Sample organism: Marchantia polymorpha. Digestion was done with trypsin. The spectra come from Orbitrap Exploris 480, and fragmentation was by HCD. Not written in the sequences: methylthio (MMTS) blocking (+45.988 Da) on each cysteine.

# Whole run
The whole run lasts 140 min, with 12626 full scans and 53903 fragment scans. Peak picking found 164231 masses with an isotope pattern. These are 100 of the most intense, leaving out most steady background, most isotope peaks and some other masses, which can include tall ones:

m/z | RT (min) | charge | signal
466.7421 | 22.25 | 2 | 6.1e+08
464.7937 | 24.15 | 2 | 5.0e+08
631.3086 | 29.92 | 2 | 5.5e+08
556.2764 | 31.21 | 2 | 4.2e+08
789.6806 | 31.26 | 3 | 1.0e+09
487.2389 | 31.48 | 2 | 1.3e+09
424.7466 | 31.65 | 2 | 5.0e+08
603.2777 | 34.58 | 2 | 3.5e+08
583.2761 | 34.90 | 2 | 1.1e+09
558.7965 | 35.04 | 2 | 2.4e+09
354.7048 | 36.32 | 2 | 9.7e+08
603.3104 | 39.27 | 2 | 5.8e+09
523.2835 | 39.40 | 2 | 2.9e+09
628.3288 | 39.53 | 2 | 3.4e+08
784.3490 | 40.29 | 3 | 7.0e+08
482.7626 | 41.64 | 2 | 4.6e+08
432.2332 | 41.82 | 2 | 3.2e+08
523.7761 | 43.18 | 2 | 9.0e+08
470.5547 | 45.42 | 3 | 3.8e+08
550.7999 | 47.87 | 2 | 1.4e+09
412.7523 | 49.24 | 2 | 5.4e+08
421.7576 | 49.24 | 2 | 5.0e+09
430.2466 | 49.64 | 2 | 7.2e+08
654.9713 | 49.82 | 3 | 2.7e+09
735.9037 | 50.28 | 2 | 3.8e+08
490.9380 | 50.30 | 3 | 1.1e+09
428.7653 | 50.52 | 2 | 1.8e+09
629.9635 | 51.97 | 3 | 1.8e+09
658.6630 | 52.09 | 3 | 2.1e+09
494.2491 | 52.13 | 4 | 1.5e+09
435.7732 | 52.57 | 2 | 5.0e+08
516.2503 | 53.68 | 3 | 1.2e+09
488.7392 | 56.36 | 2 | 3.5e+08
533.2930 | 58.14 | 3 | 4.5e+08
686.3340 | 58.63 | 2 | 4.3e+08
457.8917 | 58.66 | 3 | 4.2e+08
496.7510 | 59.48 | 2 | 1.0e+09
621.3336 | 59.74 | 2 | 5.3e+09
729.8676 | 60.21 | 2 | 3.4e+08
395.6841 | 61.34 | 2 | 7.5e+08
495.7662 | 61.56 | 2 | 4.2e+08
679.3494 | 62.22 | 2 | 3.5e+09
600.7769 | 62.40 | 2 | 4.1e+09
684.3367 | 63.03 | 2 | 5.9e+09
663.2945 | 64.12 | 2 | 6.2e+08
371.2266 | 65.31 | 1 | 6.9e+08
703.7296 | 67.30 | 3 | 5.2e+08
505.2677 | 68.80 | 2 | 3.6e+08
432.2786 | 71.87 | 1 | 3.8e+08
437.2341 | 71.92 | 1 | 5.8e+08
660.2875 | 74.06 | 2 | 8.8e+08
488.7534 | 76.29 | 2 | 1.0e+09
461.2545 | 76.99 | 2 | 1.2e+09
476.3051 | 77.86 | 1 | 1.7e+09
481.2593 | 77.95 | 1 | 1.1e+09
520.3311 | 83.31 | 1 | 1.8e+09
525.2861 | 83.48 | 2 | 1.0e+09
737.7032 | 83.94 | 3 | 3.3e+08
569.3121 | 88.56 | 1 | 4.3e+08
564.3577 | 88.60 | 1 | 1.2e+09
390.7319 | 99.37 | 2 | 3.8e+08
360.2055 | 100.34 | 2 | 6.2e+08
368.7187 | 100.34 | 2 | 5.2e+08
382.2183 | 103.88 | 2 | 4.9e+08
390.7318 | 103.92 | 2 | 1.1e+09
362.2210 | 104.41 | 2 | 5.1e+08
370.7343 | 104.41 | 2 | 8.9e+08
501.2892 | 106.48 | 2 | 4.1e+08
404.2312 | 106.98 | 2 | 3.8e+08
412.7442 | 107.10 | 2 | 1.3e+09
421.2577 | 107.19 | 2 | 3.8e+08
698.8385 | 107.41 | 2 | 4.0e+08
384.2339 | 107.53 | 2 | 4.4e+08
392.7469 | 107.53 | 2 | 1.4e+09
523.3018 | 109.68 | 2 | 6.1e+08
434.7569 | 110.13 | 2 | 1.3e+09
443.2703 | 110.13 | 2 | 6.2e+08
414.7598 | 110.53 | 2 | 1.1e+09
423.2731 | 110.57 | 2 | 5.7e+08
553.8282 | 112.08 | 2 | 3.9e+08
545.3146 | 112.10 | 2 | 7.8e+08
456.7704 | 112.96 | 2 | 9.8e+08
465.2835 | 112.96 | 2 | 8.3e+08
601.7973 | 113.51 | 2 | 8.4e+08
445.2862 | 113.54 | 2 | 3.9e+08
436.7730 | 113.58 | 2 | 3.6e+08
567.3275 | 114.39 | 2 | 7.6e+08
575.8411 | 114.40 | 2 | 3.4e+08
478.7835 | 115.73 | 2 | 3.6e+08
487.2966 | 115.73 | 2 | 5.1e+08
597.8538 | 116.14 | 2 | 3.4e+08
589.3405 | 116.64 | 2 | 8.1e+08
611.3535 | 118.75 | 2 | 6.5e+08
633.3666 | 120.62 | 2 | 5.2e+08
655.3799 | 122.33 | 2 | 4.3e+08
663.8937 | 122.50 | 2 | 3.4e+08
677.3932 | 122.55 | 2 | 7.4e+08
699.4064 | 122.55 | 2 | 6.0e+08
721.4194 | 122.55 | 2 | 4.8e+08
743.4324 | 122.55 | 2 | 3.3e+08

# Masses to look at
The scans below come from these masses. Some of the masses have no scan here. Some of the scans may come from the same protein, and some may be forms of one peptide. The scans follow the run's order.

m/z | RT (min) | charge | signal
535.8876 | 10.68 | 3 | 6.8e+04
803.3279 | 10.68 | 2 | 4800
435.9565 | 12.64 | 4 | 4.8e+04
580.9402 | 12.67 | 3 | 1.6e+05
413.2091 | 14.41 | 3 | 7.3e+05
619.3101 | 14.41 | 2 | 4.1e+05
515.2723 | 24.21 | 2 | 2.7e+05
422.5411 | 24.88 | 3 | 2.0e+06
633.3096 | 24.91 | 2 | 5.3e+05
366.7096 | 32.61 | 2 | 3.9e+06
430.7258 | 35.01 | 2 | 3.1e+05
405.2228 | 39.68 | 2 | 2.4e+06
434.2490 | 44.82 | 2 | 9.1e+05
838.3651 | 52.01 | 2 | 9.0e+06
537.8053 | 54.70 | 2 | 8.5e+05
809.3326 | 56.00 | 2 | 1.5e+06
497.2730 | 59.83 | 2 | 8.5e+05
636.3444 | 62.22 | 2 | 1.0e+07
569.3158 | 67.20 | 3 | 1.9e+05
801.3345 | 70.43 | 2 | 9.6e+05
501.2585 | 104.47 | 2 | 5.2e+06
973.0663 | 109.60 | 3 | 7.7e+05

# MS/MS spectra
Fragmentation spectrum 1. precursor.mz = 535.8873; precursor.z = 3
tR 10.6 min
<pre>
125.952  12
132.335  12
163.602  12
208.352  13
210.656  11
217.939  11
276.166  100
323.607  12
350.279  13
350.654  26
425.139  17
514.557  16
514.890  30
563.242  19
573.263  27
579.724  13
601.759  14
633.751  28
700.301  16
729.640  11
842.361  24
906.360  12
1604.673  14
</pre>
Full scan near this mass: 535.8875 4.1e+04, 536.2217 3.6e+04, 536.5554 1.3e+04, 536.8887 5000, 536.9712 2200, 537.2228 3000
Fragment ions: {"y2 +TR": 276.166, "y5 +DGD": 563.242, "y6 +H": 700.301, "y6^2+": 350.654, "b5": 573.263, "b8 +AM[+15.9949]D": 906.360, "b10^2+ +HD": 579.724, "b8-CH4SO": 842.361, "prec-CH4SO^3+": 514.557, "internal DHDG": 425.139}
Peptide matches:
- RGTEEAM[+15.9949]DHDGDTR 90%

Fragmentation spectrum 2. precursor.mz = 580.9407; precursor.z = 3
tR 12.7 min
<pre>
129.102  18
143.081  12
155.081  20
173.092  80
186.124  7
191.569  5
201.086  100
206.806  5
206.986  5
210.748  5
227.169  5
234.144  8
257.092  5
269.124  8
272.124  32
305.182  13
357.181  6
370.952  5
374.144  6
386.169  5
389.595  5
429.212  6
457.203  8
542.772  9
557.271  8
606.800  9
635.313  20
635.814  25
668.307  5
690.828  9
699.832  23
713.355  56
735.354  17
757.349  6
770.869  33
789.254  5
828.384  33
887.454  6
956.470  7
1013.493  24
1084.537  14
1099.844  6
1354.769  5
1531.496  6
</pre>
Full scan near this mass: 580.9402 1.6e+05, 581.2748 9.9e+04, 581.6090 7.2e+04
Fragment ions: {"y2 +SK": 234.144, "y3 +A": 305.182, "y7": 713.355, "y7^2+": 357.181, "y8 +D": 828.384, "y9 +K": 956.470, "y10 +G": 1013.493, "y11 +A": 1084.537, "y11^2+": 542.772, "y13^2+ +GA": 606.800, "y14^2+ +G": 635.313, "y15^2+ +E": 699.832, "y16^2+ +A": 735.354, "y17^2+ +A": 770.869, "b2 +AE": 201.086, "b3 +A": 272.124, "y1-H2O": 129.102, "y15-H2O^2+": 690.828, "a2": 173.092, "internal AA": 143.081, "internal GK": 186.124, "y14^2+ M+1": 635.814}
Peptide matches:
- AEAAEGGAAGKDPSSHASK 99%

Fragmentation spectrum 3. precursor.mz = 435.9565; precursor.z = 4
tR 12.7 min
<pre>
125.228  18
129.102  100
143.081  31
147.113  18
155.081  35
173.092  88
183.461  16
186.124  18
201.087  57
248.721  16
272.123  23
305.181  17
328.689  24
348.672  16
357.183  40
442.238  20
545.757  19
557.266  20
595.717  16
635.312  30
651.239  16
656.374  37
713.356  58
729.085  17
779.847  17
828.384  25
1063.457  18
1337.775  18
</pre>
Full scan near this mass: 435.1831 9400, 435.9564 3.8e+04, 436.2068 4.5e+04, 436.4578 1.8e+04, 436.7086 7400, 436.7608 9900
Same neutral mass as scan 2, at another charge and at about the same time. The peaks in common include that scan's b2, b3, y3, y7, y7^2+, y8 and y14^2+.
Fragment ions: {"y1 +K": 147.113, "y3 +AS": 305.181, "y4 +H": 442.238, "y7 +PSS": 713.356, "y7^2+": 357.183, "y8 +D": 828.384, "y14^2+": 635.312, "y18^3+": 557.266, "b2 +AE": 201.087, "b3 +A": 272.123, "y1-H2O": 129.102, "y7-NH3^2+": 348.672, "a2": 173.092, "internal AA": 143.081, "internal GK": 186.124}
Peptide matches:
- AEAAEGGAAGKDPSSHASK 99%

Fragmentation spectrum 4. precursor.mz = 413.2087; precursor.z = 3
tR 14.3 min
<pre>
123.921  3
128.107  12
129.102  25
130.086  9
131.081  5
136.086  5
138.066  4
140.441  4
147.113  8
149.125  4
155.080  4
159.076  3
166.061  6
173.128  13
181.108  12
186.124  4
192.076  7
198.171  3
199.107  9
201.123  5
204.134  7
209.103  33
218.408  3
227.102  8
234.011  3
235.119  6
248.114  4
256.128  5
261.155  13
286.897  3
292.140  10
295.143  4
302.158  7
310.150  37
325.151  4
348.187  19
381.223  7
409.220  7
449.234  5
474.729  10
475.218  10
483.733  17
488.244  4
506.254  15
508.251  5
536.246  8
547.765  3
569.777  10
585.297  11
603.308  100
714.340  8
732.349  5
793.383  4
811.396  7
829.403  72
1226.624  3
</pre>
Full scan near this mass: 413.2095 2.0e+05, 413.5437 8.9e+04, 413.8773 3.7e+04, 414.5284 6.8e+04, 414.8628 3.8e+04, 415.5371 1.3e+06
Fragment ions: {"y1 +K": 147.113, "y2 +G": 204.134, "y3 +G": 261.155, "y3^2+": 131.081, "y4 +S": 348.187, "y5 +T": 449.234, "y6 +G": 506.254, "y7 +P": 603.308, "y7^2+": 302.158, "y8 +E": 732.349, "y9 +P": 829.403, "y10^2+ +H": 483.733, "y12^2+ +TA": 569.777, "b2 +VT": 201.123, "b4 +AH": 409.220, "y1-H2O": 129.102, "y1-NH3": 130.086, "y2-H2O": 186.124, "y6-H2O": 488.244, "y7-H2O": 585.297, "y8-H2O": 714.340, "y9-H2O": 811.396, "y10-H2O^2+": 474.729, "y10-NH3^2+": 475.218, "a2": 173.128, "a4": 381.223, "internal PG": 155.080, "internal GT": 159.076, "internal AH-CO": 181.108, "internal PE-CO": 199.107, "internal AH": 209.103, "internal PE": 227.102, "internal HP": 235.119, "internal PGT": 256.128, "internal TAH-H2O": 292.140, "internal TAH": 310.150}
Peptide matches:
- VTAHPEPGTSGGK 99%

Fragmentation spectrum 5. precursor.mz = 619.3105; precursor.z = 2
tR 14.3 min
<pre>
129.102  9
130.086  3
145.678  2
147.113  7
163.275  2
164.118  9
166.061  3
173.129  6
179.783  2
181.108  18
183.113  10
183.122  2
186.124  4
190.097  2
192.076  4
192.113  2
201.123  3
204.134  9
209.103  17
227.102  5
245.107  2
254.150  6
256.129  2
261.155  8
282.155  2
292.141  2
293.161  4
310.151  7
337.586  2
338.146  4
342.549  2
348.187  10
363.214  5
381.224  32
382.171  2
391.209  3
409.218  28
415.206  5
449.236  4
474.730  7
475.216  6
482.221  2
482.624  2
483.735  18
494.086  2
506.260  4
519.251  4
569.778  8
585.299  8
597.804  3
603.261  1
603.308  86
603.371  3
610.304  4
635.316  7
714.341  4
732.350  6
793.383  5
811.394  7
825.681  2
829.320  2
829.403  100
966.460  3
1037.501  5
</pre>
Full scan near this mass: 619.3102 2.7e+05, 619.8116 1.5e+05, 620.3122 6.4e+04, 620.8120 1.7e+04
Same neutral mass as scan 4, in a different charge state and at about the same time. Recurring here: that scan's y4, y5, y6, y7, y8, y9, y10^2+ and y12^2+.
Fragment ions: {"y1 +K": 147.113, "y2 +G": 204.134, "y3 +G": 261.155, "y4 +S": 348.187, "y5 +T": 449.236, "y6 +G": 506.260, "y7 +P": 603.308, "y8 +E": 732.350, "y9 +P": 829.403, "y9^2+": 415.206, "y10 +H": 966.460, "y10^2+": 483.735, "y11 +A": 1037.501, "y11^2+": 519.251, "y12^2+ +T": 569.778, "b2 +VT": 201.123, "b4 +AH": 409.218, "b6 +PE": 635.316, "y1-H2O": 129.102, "y1-NH3": 130.086, "y2-H2O": 186.124, "y7-H2O": 585.299, "y8-H2O": 714.341, "y9-H2O": 811.394, "y10-H2O^2+": 474.730, "b2-H2O": 183.113, "b3-H2O": 254.150, "b4-H2O": 391.209, "a2": 173.129, "a4": 381.224, "prec-H2O^2+": 610.304, "internal AH-CO": 181.108, "internal AH": 209.103, "internal PE": 227.102, "internal PGT": 256.129, "internal TAH-H2O": 292.141, "internal TAH": 310.151, "internal PEPGT": 482.221}
Peptide matches:
- VTAHPEPGTSGGK 99%

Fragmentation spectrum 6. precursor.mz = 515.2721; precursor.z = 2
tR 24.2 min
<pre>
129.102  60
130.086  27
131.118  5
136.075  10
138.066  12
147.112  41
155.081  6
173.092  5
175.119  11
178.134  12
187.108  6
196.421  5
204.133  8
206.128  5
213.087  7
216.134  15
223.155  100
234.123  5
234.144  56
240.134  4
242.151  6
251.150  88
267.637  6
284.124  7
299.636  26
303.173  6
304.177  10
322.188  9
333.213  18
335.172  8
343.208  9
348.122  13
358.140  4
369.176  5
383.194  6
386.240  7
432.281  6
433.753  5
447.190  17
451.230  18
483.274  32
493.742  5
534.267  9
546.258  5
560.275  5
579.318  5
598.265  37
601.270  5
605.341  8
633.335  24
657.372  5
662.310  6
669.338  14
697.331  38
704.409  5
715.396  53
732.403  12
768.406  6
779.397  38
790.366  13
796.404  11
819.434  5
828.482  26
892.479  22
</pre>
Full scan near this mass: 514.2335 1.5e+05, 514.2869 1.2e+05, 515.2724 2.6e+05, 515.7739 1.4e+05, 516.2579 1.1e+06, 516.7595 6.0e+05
Fragment ions: {"y1 +K": 147.112, "y2 +S": 234.144, "y3 +V": 333.213, "y4 +V": 432.281, "y5 +M[+15.9949]": 579.318, "y7 +AE": 779.397, "y8 +L": 892.479, "b2 +HL": 251.150, "b3 +A": 322.188, "b4 +E": 451.230, "b5 +M[+15.9949]": 598.265, "b5^2+": 299.636, "b6 +V": 697.331, "b7 +V": 796.404, "y1-H2O": 129.102, "y1-NH3": 130.086, "y2-H2O": 216.134, "y7-CH4SO": 715.396, "y8-CH4SO": 828.482, "b3-H2O": 304.177, "b5-CH4SO": 534.267, "b6-CH4SO": 633.335, "b7-CH4SO": 732.403, "b8-CH4SO": 819.434, "a2": 223.155, "a6": 669.338, "a7": 768.406, "prec-CH4SO^2+": 483.274, "internal VS": 187.108, "internal AEM[+15.9949]": 348.122, "internal AEM[+15.9949]V": 447.190}
Peptide matches:
- HLAEM[+15.9949]VVSK 99%

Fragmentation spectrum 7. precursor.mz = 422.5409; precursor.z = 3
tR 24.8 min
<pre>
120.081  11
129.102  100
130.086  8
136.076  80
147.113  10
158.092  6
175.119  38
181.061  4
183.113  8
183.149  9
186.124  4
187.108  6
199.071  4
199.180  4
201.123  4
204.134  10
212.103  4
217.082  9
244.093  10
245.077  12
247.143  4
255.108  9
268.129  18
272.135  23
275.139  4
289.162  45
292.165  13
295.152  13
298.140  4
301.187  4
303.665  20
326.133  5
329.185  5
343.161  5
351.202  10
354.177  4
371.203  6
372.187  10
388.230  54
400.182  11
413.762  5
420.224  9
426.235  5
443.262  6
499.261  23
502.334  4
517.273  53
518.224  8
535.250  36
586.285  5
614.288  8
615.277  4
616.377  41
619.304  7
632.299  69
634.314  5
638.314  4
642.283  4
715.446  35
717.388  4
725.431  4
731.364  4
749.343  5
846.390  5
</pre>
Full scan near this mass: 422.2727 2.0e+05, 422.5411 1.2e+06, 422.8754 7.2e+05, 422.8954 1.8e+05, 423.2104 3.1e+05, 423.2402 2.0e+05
Fragment ions: {"y1 +R": 175.119, "y2 +N": 289.162, "y3 +V": 388.230, "y4 +E": 517.273, "y5 +D": 632.299, "y6 +V": 731.364, "y7 +D": 846.390, "b2 +YK": 292.165, "b3 +Q": 420.224, "b4 +D": 535.250, "b4^2+": 268.129, "b5 +V": 634.314, "b6 +D": 749.343, "y1-NH3": 158.092, "y2-NH3": 272.135, "y3-NH3": 371.203, "y4-H2O": 499.261, "y5-H2O": 614.288, "y5-NH3": 615.277, "b2-NH3": 275.139, "b4-NH3": 518.224, "internal DE-CO": 217.082, "internal QD": 244.093, "internal DE": 245.077, "internal QDV": 343.161, "internal KQD": 372.187, "imm Y": 136.076}
Peptide matches:
- YKQDVDEVNR 98%

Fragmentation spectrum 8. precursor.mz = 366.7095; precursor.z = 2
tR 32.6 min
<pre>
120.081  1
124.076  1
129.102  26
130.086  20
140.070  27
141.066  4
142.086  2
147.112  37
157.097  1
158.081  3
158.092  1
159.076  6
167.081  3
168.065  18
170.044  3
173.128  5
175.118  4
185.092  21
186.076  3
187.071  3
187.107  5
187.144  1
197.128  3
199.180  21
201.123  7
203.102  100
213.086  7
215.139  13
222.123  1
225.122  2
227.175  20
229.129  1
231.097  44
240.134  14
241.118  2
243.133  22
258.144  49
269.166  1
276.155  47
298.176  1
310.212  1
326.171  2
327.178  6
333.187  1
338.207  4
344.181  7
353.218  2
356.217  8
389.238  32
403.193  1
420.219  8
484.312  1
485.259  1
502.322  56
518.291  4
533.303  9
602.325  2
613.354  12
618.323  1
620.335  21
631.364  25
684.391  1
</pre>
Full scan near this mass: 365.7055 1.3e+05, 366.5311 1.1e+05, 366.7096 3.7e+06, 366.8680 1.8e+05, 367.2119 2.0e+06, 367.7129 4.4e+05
Fragment ions: none made
Peptide matches: not identified

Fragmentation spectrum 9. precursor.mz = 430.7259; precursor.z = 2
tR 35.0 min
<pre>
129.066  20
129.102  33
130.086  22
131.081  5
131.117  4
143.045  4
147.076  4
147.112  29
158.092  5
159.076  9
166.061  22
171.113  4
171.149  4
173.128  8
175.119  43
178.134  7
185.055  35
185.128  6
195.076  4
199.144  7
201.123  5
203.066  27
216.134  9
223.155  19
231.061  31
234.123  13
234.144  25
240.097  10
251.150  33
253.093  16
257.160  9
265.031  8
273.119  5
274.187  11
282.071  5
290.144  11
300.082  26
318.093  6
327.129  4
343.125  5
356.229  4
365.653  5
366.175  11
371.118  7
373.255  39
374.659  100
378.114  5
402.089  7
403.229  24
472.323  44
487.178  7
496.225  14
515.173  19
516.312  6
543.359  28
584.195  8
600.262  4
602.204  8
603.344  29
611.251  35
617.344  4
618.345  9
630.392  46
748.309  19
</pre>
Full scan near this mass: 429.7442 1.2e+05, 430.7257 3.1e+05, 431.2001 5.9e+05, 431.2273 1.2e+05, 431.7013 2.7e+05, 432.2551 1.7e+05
Fragment ions: {"y1 +R": 175.119, "y2 +V": 274.187, "y3 +V": 373.255, "y4 +V": 472.323, "y5 +A": 543.359, "y6 +S": 630.392, "b2 +DD": 231.061, "b3 +S": 318.093, "y1-NH3": 158.092, "y2-NH3": 257.160, "y3-NH3": 356.229, "b3-H2O": 300.082, "b4-H2O": 371.118, "a2": 203.066}
Peptide matches:
- DDSAVVVR 98%
Probable second peptide in the scan: LHDCLSK (2+, m/z 431.20): y1 147.112, y2 234.144, b2 251.150, b3 366.175, y4 496.225, b4 515.173, y5 611.251, y6 748.309

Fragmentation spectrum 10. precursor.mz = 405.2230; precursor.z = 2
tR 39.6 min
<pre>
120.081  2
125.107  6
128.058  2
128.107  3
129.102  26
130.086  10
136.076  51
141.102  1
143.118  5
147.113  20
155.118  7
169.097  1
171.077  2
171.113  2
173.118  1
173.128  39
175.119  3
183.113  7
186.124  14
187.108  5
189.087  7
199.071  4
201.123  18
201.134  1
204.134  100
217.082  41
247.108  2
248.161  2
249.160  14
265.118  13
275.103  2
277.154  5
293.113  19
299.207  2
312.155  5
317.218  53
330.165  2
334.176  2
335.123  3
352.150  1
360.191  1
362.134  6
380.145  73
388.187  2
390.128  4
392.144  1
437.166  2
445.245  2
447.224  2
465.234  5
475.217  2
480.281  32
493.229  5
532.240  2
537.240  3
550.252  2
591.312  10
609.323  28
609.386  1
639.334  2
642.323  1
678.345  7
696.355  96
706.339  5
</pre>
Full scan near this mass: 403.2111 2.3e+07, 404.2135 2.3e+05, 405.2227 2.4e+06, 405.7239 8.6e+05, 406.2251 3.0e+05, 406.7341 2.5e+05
Fragment ions: {"y1 +K": 147.113, "y2 +G": 204.134, "y3 +I": 317.218, "y4 +Y": 480.281, "y5 +E": 609.323, "y6 +S": 696.355, "b2 +LS": 201.123, "b3 +E": 330.165, "b4 +Y": 493.229, "y1-H2O": 129.102, "y1-NH3": 130.086, "y2-H2O": 186.124, "y2-NH3": 187.108, "y3-H2O": 299.207, "y5-H2O": 591.312, "y6-H2O": 678.345, "b2-H2O": 183.113, "b3-H2O": 312.155, "b4-H2O": 475.217, "a2": 173.128, "a4": 465.234, "internal IG-CO": 143.118, "internal IG": 171.113, "internal SE-CO": 189.087, "internal SE-H2O": 199.071, "internal SE": 217.082, "internal YI-CO": 249.160, "internal EY-CO": 265.118, "internal EY-H2O": 275.103, "internal YI": 277.154, "internal EY": 293.113, "internal YIG": 334.176, "internal SEY-H2O": 362.134, "internal SEY": 380.145, "imm Y": 136.076}
Peptide matches:
- LSEYIGK 99%

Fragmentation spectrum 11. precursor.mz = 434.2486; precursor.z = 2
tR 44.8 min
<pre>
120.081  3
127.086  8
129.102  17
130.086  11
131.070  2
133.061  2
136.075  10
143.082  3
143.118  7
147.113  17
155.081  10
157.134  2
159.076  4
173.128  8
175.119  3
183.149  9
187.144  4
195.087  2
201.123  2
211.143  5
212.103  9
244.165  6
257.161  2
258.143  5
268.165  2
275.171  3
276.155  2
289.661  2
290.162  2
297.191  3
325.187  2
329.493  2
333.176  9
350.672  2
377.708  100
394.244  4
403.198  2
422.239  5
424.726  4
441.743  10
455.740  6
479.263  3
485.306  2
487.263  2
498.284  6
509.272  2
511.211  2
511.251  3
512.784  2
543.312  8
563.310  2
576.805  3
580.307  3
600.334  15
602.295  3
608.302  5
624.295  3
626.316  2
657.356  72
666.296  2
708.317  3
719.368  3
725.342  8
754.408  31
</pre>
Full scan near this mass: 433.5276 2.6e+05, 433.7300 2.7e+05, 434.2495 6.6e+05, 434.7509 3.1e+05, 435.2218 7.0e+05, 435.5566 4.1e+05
Fragment ions: {"y1 +K": 147.113, "y2 +E": 276.155, "y3 +G": 333.176, "y5 +PL": 543.312, "y6 +G": 600.334, "y7 +G": 657.356, "y8 +P": 754.408, "y8^2+": 377.708, "b2 +LP": 211.143, "b3 +G": 268.165, "b4 +G": 325.187, "b5 +P": 422.239, "y1-H2O": 129.102, "y1-NH3": 130.086, "y2-H2O": 258.143, "a2": 183.149, "a4": 297.191, "a5": 394.244, "internal PG-CO": 127.086, "internal PG": 155.081, "internal PGG": 212.103, "internal PGGPLG": 479.263}
Peptide matches:
- LPGGPLGEK 99%

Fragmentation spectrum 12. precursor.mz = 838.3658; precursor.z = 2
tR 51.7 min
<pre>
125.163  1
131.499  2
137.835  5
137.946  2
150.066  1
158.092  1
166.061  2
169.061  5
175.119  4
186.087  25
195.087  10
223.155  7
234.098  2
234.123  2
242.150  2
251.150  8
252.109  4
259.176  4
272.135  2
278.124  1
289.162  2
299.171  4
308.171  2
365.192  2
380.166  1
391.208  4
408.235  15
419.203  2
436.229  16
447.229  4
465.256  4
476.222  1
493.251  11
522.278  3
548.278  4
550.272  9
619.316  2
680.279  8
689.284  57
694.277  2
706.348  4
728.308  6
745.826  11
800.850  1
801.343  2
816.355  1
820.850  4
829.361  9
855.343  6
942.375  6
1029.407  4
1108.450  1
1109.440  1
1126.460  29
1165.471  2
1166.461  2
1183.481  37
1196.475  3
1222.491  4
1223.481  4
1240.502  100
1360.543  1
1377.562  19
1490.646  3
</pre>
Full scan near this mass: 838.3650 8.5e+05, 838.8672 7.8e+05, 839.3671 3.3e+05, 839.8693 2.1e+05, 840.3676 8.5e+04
Fragment ions: none made
Peptide matches: none found

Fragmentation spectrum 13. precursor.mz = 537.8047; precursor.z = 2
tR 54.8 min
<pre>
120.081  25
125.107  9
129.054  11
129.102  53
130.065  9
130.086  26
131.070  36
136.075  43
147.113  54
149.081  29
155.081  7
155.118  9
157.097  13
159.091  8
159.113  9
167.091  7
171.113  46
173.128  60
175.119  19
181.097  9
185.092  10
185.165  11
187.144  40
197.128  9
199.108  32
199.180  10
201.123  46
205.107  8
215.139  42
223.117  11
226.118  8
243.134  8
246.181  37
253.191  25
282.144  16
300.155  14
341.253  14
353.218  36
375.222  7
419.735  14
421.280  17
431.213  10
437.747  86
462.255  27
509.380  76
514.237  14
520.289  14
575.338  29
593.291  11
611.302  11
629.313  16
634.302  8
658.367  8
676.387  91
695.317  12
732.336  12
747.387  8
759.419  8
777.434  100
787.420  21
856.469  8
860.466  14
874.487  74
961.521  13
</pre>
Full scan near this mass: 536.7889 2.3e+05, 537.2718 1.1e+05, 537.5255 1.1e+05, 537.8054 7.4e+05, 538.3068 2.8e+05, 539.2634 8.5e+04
Fragment ions: {"y1 +K": 147.113, "y2 +V": 246.181, "y3 +E": 375.222, "y4 +S": 462.255, "y5 +L": 575.338, "y6 +T": 676.387, "y7 +T": 777.434, "y8 +P": 874.487, "y8^2+": 437.747, "y9 +S": 961.521, "b2 +LS": 201.123, "y1-H2O": 129.102, "y1-NH3": 130.086, "y7-H2O": 759.419, "y8-H2O": 856.469, "a2": 173.128, "internal SP-CO": 157.097, "internal PT-CO": 171.113, "internal PT-H2O": 181.097, "internal SP": 185.092, "internal TL-CO": 187.144, "internal TL-H2O": 197.128, "internal PT": 199.108, "internal TL": 215.139, "internal PTT-H2O": 282.144, "internal PTT": 300.155, "internal TLSE": 431.213, "internal PTTLSE": 629.313}
Peptide matches:
- LSPTTLSEVK 99%

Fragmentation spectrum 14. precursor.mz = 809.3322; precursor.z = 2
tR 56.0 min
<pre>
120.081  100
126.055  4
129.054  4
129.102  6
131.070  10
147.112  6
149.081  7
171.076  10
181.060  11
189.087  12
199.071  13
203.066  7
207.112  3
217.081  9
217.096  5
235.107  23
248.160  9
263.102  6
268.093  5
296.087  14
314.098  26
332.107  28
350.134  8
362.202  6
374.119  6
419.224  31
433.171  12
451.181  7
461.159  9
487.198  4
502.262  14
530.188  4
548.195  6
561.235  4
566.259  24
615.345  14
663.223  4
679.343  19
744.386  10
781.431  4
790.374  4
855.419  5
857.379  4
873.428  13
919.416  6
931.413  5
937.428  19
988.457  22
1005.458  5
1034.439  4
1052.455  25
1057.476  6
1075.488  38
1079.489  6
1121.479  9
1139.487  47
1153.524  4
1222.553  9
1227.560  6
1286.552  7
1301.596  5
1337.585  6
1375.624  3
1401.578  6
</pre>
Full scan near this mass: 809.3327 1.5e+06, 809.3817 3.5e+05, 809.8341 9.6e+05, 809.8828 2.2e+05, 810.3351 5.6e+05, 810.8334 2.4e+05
Fragment ions: {"y1 +K": 147.112, "y2 +T": 248.160, "y3 +N": 362.202, "y4 +G": 419.224, "y5 +M[+15.9949]": 566.259, "y6 +L": 679.343, "y8 +EE": 937.428, "y9 +D": 1052.455, "y10 +S": 1139.487, "y11 +F": 1286.552, "y12 +D": 1401.578, "b2 +ES": 217.081, "b3 +D": 332.107, "y1-H2O": 129.102, "y5-CH4SO": 502.262, "y6-CH4SO": 615.345, "y7-CH4SO": 744.386, "y7-H2O": 790.374, "y8-CH4SO": 873.428, "y8-H2O": 919.416, "y9-CH4SO": 988.457, "y9-H2O": 1034.439, "y10-CH4SO": 1075.488, "y10-H2O": 1121.479, "y11-CH4SO": 1222.553, "y12-CH4SO": 1337.585, "b2-H2O": 199.071, "b3-H2O": 314.098, "b5-H2O": 548.195, "b6-H2O": 663.223, "a2": 189.087, "internal SD": 203.066, "internal FS-CO": 207.112, "internal FS-H2O": 217.096, "internal FS": 235.107, "internal DF": 263.102, "internal SDF": 350.134, "internal DEE": 374.119, "imm F": 120.081}
Peptide matches:
- ESDFSDEELM[+15.9949]GNTK 99%

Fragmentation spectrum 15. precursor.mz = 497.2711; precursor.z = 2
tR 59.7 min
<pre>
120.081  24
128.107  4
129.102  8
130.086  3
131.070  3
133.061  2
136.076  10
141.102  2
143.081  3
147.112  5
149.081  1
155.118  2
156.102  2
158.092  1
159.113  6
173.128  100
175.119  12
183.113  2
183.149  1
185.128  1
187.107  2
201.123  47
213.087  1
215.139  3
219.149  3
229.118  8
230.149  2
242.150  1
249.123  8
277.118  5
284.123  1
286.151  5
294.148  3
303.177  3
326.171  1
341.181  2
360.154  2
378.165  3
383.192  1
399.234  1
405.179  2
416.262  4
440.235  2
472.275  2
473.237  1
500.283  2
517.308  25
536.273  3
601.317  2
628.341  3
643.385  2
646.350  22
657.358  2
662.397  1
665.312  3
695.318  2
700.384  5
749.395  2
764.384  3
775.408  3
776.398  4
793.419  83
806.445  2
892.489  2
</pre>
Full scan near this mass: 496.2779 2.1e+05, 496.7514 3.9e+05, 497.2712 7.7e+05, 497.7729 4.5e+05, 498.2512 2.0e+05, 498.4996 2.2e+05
Fragment ions: {"y1 +R": 175.119, "y2 +Q": 303.177, "y3 +L": 416.262, "y4 +T": 517.308, "y5 +E": 646.350, "y6 +F": 793.419, "y7 +V": 892.489, "b2 +TV": 201.123, "y1-NH3": 158.092, "y2-NH3": 286.151, "y3-NH3": 399.234, "y4-NH3": 500.283, "y5-H2O": 628.341, "y6-H2O": 775.408, "y6-NH3": 776.398, "b2-H2O": 183.113, "a2": 173.128, "internal TL": 215.139, "internal LQ": 242.150, "internal FE-CO": 249.123, "internal FE": 277.118, "internal FET-H2O": 360.154, "internal FET": 378.165, "imm F": 120.081}
Peptide matches:
- TVFETLQR 99%

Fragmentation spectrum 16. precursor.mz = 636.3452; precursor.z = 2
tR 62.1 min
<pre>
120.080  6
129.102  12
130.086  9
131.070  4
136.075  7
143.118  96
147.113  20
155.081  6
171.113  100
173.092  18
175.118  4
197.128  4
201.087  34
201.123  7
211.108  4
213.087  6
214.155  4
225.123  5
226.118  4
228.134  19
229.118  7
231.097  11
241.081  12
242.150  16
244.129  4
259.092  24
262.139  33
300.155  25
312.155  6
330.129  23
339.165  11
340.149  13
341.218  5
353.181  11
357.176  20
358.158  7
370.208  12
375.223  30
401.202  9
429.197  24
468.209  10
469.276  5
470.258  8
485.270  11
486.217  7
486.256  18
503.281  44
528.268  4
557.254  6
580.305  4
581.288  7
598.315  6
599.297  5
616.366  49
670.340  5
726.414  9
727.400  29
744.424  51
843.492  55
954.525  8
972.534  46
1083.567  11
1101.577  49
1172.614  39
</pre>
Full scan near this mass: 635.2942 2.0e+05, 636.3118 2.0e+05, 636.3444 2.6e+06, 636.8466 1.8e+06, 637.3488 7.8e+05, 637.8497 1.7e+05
Fragment ions: {"y1 +K": 147.113, "y2 +D": 262.139, "y3 +L": 375.223, "y4 +Q": 503.281, "y5 +I": 616.366, "y6 +Q": 744.424, "y7 +V": 843.492, "y8 +E": 972.534, "y9 +E": 1101.577, "y10 +A": 1172.614, "b2 +VA": 171.113, "b3 +E": 300.155, "b4 +E": 429.197, "b5 +V": 528.268, "y1-H2O": 129.102, "y1-NH3": 130.086, "y2-H2O": 244.129, "y4-H2O": 485.270, "y4-NH3": 486.256, "y6-H2O": 726.414, "y6-NH3": 727.400, "y8-H2O": 954.525, "y9-H2O": 1083.567, "a2": 143.118, "a4": 401.202, "internal AE-CO": 173.092, "internal AE": 201.087, "internal EV-CO": 201.123, "internal EV-H2O": 211.108, "internal QI-CO": 214.155, "internal VQ": 228.134, "internal EV": 229.118, "internal EE-CO": 231.097, "internal EE-H2O": 241.081, "internal QI": 242.150, "internal EE": 259.092, "internal AEE": 330.129, "internal EVQ-H2O": 339.165, "internal EEV-H2O": 340.149, "internal VQI": 341.218, "internal EVQ": 357.176, "internal EEV": 358.158, "internal QIQ": 370.208, "internal VQIQ": 469.276, "internal EVQI": 470.258, "internal EEVQ": 486.217}
Peptide matches:
- VAEEVQIQLDK 99%

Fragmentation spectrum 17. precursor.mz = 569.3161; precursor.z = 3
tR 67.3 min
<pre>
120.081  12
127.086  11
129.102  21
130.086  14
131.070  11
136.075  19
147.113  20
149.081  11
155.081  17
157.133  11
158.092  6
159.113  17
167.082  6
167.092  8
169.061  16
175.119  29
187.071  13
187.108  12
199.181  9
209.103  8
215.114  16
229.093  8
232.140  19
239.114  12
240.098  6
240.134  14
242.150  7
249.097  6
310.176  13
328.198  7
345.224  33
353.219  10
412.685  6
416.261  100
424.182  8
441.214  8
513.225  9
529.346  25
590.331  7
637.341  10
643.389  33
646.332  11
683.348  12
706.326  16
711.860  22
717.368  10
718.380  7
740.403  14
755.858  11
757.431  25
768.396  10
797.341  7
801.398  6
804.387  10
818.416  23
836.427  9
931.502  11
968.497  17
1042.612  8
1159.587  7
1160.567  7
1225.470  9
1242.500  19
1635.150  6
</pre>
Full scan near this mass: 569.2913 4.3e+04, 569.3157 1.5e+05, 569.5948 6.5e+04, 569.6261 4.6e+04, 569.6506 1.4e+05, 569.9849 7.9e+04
Fragment ions: {"y1 +R": 175.119, "y2 +G": 232.140, "y3 +I": 345.224, "y4 +A": 416.261, "y5 +L": 529.346, "y6 +N": 643.389, "y7 +N": 757.431, "y11^2+": 590.331, "b2 +EG": 187.071, "b8": 836.427, "y1-NH3": 158.092, "y2-NH3": 215.114, "y3-NH3": 328.198, "y7-NH3": 740.403, "b2-H2O": 169.061, "b6-H2O": 646.332, "b7-H2O": 717.368, "b8-H2O": 818.416, "b9-H2O": 931.502, "b11-H2O": 1159.587, "b11-NH3": 1160.567, "internal HA": 209.103, "internal NN": 229.093, "internal IQ": 242.150}
Peptide matches:
- EGVIQHATINNLAIGR 99%

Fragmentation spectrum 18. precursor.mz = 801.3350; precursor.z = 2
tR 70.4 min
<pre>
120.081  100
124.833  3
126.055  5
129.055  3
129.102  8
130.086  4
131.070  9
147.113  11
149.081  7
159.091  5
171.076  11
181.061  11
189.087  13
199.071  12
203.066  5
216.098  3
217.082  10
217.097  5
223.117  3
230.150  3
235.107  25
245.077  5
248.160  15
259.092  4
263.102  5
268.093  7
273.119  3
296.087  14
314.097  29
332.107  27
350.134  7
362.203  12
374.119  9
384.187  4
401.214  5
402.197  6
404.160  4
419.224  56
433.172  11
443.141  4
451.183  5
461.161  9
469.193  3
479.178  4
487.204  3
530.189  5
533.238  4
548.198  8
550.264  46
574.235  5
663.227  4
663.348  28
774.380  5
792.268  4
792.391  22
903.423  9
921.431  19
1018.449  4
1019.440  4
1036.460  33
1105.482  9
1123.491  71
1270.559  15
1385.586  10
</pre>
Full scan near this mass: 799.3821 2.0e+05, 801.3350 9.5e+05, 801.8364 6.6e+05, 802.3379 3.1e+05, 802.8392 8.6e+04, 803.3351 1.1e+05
Compared with scan 14, this peptide measures about 15.99 Da lighter. The peaks in common include scan 14's b2, b3, y1, y2, y3 and y4. Moved by the same mass: that scan's y5 to 550.264, y6 to 663.348, y8 to 921.431, y9 to 1036.460, y10 to 1123.491.
Fragment ions: {"y1 +K": 147.113, "y2 +T": 248.160, "y3 +N": 362.203, "y4 +G": 419.224, "y5 +M": 550.264, "y6 +L": 663.348, "y7 +E": 792.391, "y8 +E": 921.431, "y9 +D": 1036.460, "y10 +S": 1123.491, "y11 +F": 1270.559, "y12 +D": 1385.586, "b2 +ES": 217.082, "b3 +D": 332.107, "b4 +F": 479.178, "y1-H2O": 129.102, "y1-NH3": 130.086, "y2-H2O": 230.150, "y4-H2O": 401.214, "y4-NH3": 402.197, "y5-NH3": 533.238, "y7-H2O": 774.380, "y8-H2O": 903.423, "y9-H2O": 1018.449, "y9-NH3": 1019.440, "y10-H2O": 1105.482, "b2-H2O": 199.071, "b3-H2O": 314.097, "b4-H2O": 461.161, "b5-H2O": 548.198, "b6-H2O": 663.227, "b7-H2O": 792.268, "a2": 189.087, "a4": 451.183, "internal SD": 203.066, "internal NT": 216.098, "internal FS-H2O": 217.097, "internal FS": 235.107, "internal DE": 245.077, "internal EE": 259.092, "internal DF": 263.102, "internal GNT": 273.119, "internal SDF": 350.134, "internal DEE": 374.119, "internal MGNT": 404.160, "internal DEEL": 487.204, "imm F": 120.081}
Peptide matches:
- ESDFSDEELMGNTK 99%

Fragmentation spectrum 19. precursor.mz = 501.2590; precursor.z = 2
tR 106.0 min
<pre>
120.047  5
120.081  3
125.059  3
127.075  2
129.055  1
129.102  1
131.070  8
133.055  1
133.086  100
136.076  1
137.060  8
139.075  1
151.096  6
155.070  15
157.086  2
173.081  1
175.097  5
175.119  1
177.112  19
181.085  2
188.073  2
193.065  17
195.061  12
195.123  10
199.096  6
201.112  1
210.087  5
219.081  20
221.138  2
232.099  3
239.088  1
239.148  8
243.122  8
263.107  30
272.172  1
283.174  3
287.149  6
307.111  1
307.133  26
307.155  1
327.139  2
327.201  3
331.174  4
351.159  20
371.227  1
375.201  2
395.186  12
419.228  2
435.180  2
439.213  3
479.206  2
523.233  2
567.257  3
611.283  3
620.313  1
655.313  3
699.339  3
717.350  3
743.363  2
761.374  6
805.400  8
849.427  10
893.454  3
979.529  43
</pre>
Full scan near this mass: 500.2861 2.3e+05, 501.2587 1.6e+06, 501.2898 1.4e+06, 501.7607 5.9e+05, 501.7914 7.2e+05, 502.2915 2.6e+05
Fragment ions: none made
Peptide matches: not identified

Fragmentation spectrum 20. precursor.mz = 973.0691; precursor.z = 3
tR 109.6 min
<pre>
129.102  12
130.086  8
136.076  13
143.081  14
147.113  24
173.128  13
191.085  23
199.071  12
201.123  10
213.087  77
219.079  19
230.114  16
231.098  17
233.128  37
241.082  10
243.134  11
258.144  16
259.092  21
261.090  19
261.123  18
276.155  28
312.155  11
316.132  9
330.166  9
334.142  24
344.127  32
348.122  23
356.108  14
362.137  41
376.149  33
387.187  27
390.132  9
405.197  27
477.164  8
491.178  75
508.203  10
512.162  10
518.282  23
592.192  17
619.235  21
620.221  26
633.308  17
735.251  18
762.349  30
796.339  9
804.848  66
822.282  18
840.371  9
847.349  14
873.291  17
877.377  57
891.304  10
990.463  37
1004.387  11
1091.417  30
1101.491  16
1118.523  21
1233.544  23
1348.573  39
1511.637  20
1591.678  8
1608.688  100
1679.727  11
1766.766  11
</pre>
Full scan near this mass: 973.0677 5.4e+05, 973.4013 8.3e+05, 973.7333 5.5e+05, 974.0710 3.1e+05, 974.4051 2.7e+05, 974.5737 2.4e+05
Fragment ions: {"y1 +K": 147.113, "y2 +E": 276.155, "y3 +E": 405.197, "y4 +I": 518.282, "y5 +D": 633.308, "y6 +E": 762.349, "y7 +D": 877.377, "y8 +L": 990.463, "y9 +Q": 1118.523, "y10 +D": 1233.544, "y11 +D": 1348.573, "y12 +Y": 1511.637, "y13 +P": 1608.688, "y13^2+": 804.848, "y14 +A": 1679.727, "y14^2+": 840.371, "y15 +S": 1766.766, "b2 +[+42.0106]-TS": 231.098, "b3 +M": 362.137, "b4 +E": 491.178, "b5 +E": 620.221, "b6 +D": 735.251, "b7 +S": 822.282, "y1-H2O": 129.102, "y1-NH3": 130.086, "y2-H2O": 258.144, "y3-H2O": 387.187, "y9-NH3": 1101.491, "y13-NH3^2+": 796.339, "b2-H2O": 213.087, "b3-H2O": 344.127, "b8-H2O": 891.304, "b9-H2O": 1004.387, "a3": 334.142, "internal SL-CO": 173.128, "internal SM-CO": 191.085, "internal SL": 201.123, "internal SM": 219.079, "internal PY-CO": 233.128, "internal EE-H2O": 241.082, "internal LE": 243.134, "internal EE": 259.092, "internal ME": 261.090, "internal PY": 261.123, "internal SLE-H2O": 312.155, "internal SLE": 330.166, "internal SME": 348.122, "internal PYD": 376.149, "internal MEE": 390.132, "internal SMEE": 477.164, "internal PYDDQ": 619.235, "imm Y": 136.076}
Peptide matches:
- [+42.0106]-TSMEEDSSLESAPYDDQLDEDIEEK 99%

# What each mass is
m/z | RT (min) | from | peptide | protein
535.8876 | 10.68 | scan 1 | RGTEEAM[+15.9949]DHDGDTR | RRM domain-containing protein (A0A176VD18)
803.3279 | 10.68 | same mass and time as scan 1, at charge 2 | RGTEEAM[+15.9949]DHDGDTR | RRM domain-containing protein (A0A176VD18)
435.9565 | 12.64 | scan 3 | AEAAEGGAAGKDPSSHASK | RRM domain-containing protein (A0A176VD18)
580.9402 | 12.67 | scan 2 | AEAAEGGAAGKDPSSHASK | RRM domain-containing protein (A0A176VD18)
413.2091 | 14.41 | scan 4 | VTAHPEPGTSGGK | SM/Sec1-family protein (A0A176VIM0)
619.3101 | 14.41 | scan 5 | VTAHPEPGTSGGK | SM/Sec1-family protein (A0A176VIM0)
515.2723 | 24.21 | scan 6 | HLAEM[+15.9949]VVSK | PCI domain-containing protein (A0AAF6BP81)
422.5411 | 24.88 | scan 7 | YKQDVDEVNR | SM/Sec1-family protein (A0A176VIM0)
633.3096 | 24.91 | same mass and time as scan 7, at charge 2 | YKQDVDEVNR | SM/Sec1-family protein (A0A176VIM0)
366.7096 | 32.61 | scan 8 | not assigned | -
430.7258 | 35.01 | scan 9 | DDSAVVVR | RRM domain-containing protein (A0A176VD18)
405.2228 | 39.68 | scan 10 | LSEYIGK | thioredoxin-dependent peroxiredoxin (A0AAF6AP48)
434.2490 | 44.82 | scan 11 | LPGGPLGEK | PCI domain-containing protein (A0AAF6BP81)
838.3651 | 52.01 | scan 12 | not assigned | -
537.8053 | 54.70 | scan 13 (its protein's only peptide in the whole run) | LSPTTLSEVK | RNA helicase (A0A176W7Y6) (rests on one peptide)
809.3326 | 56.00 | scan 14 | ESDFSDEELM[+15.9949]GNTK | SM/Sec1-family protein (A0A176VIM0)
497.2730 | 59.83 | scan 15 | TVFETLQR | Very-long-chain 3-oxoacyl-CoA synthase (A0AAF6BMQ2)
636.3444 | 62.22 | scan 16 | VAEEVQIQLDK | SM/Sec1-family protein (A0A176VIM0)
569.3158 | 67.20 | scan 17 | EGVIQHATINNLAIGR | thioredoxin-dependent peroxiredoxin (A0AAF6AP48)
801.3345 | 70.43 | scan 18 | ESDFSDEELMGNTK | SM/Sec1-family protein (A0A176VIM0)
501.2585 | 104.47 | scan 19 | not assigned | -
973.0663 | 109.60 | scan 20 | [+42.0106]-TSMEEDSSLESAPYDDQLDEDIEEK | PCI domain-containing protein (A0AAF6BP81)

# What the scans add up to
- Scans 1, 2, 3 and 9: 3 peptides of RRM domain-containing protein (AXG93_406s1690, A0A176VD18). These scans cover residues 647-665, 929-936 and 1041-1054 of its 2134 residues.
- Scans 4, 5, 7, 14, 16 and 18: 4 peptides of SM/Sec1-family protein (AXG93_3960s1440, A0A176VIM0). These scans cover residues 401-413, 441-461 and 468-481 of its 745 residues.
- Scans 6, 11 and 20: 3 peptides of PCI domain-containing protein (Mp_6g06620, A0AAF6BP81). These scans cover residues 2-26, 353-361 and 404-412 of its 472 residues.
- Scans 10 and 17: 2 peptides of thioredoxin-dependent peroxiredoxin (Mp_1g11790, A0AAF6AP48). These scans cover residues 106-112 and 240-255 of its 303 residues.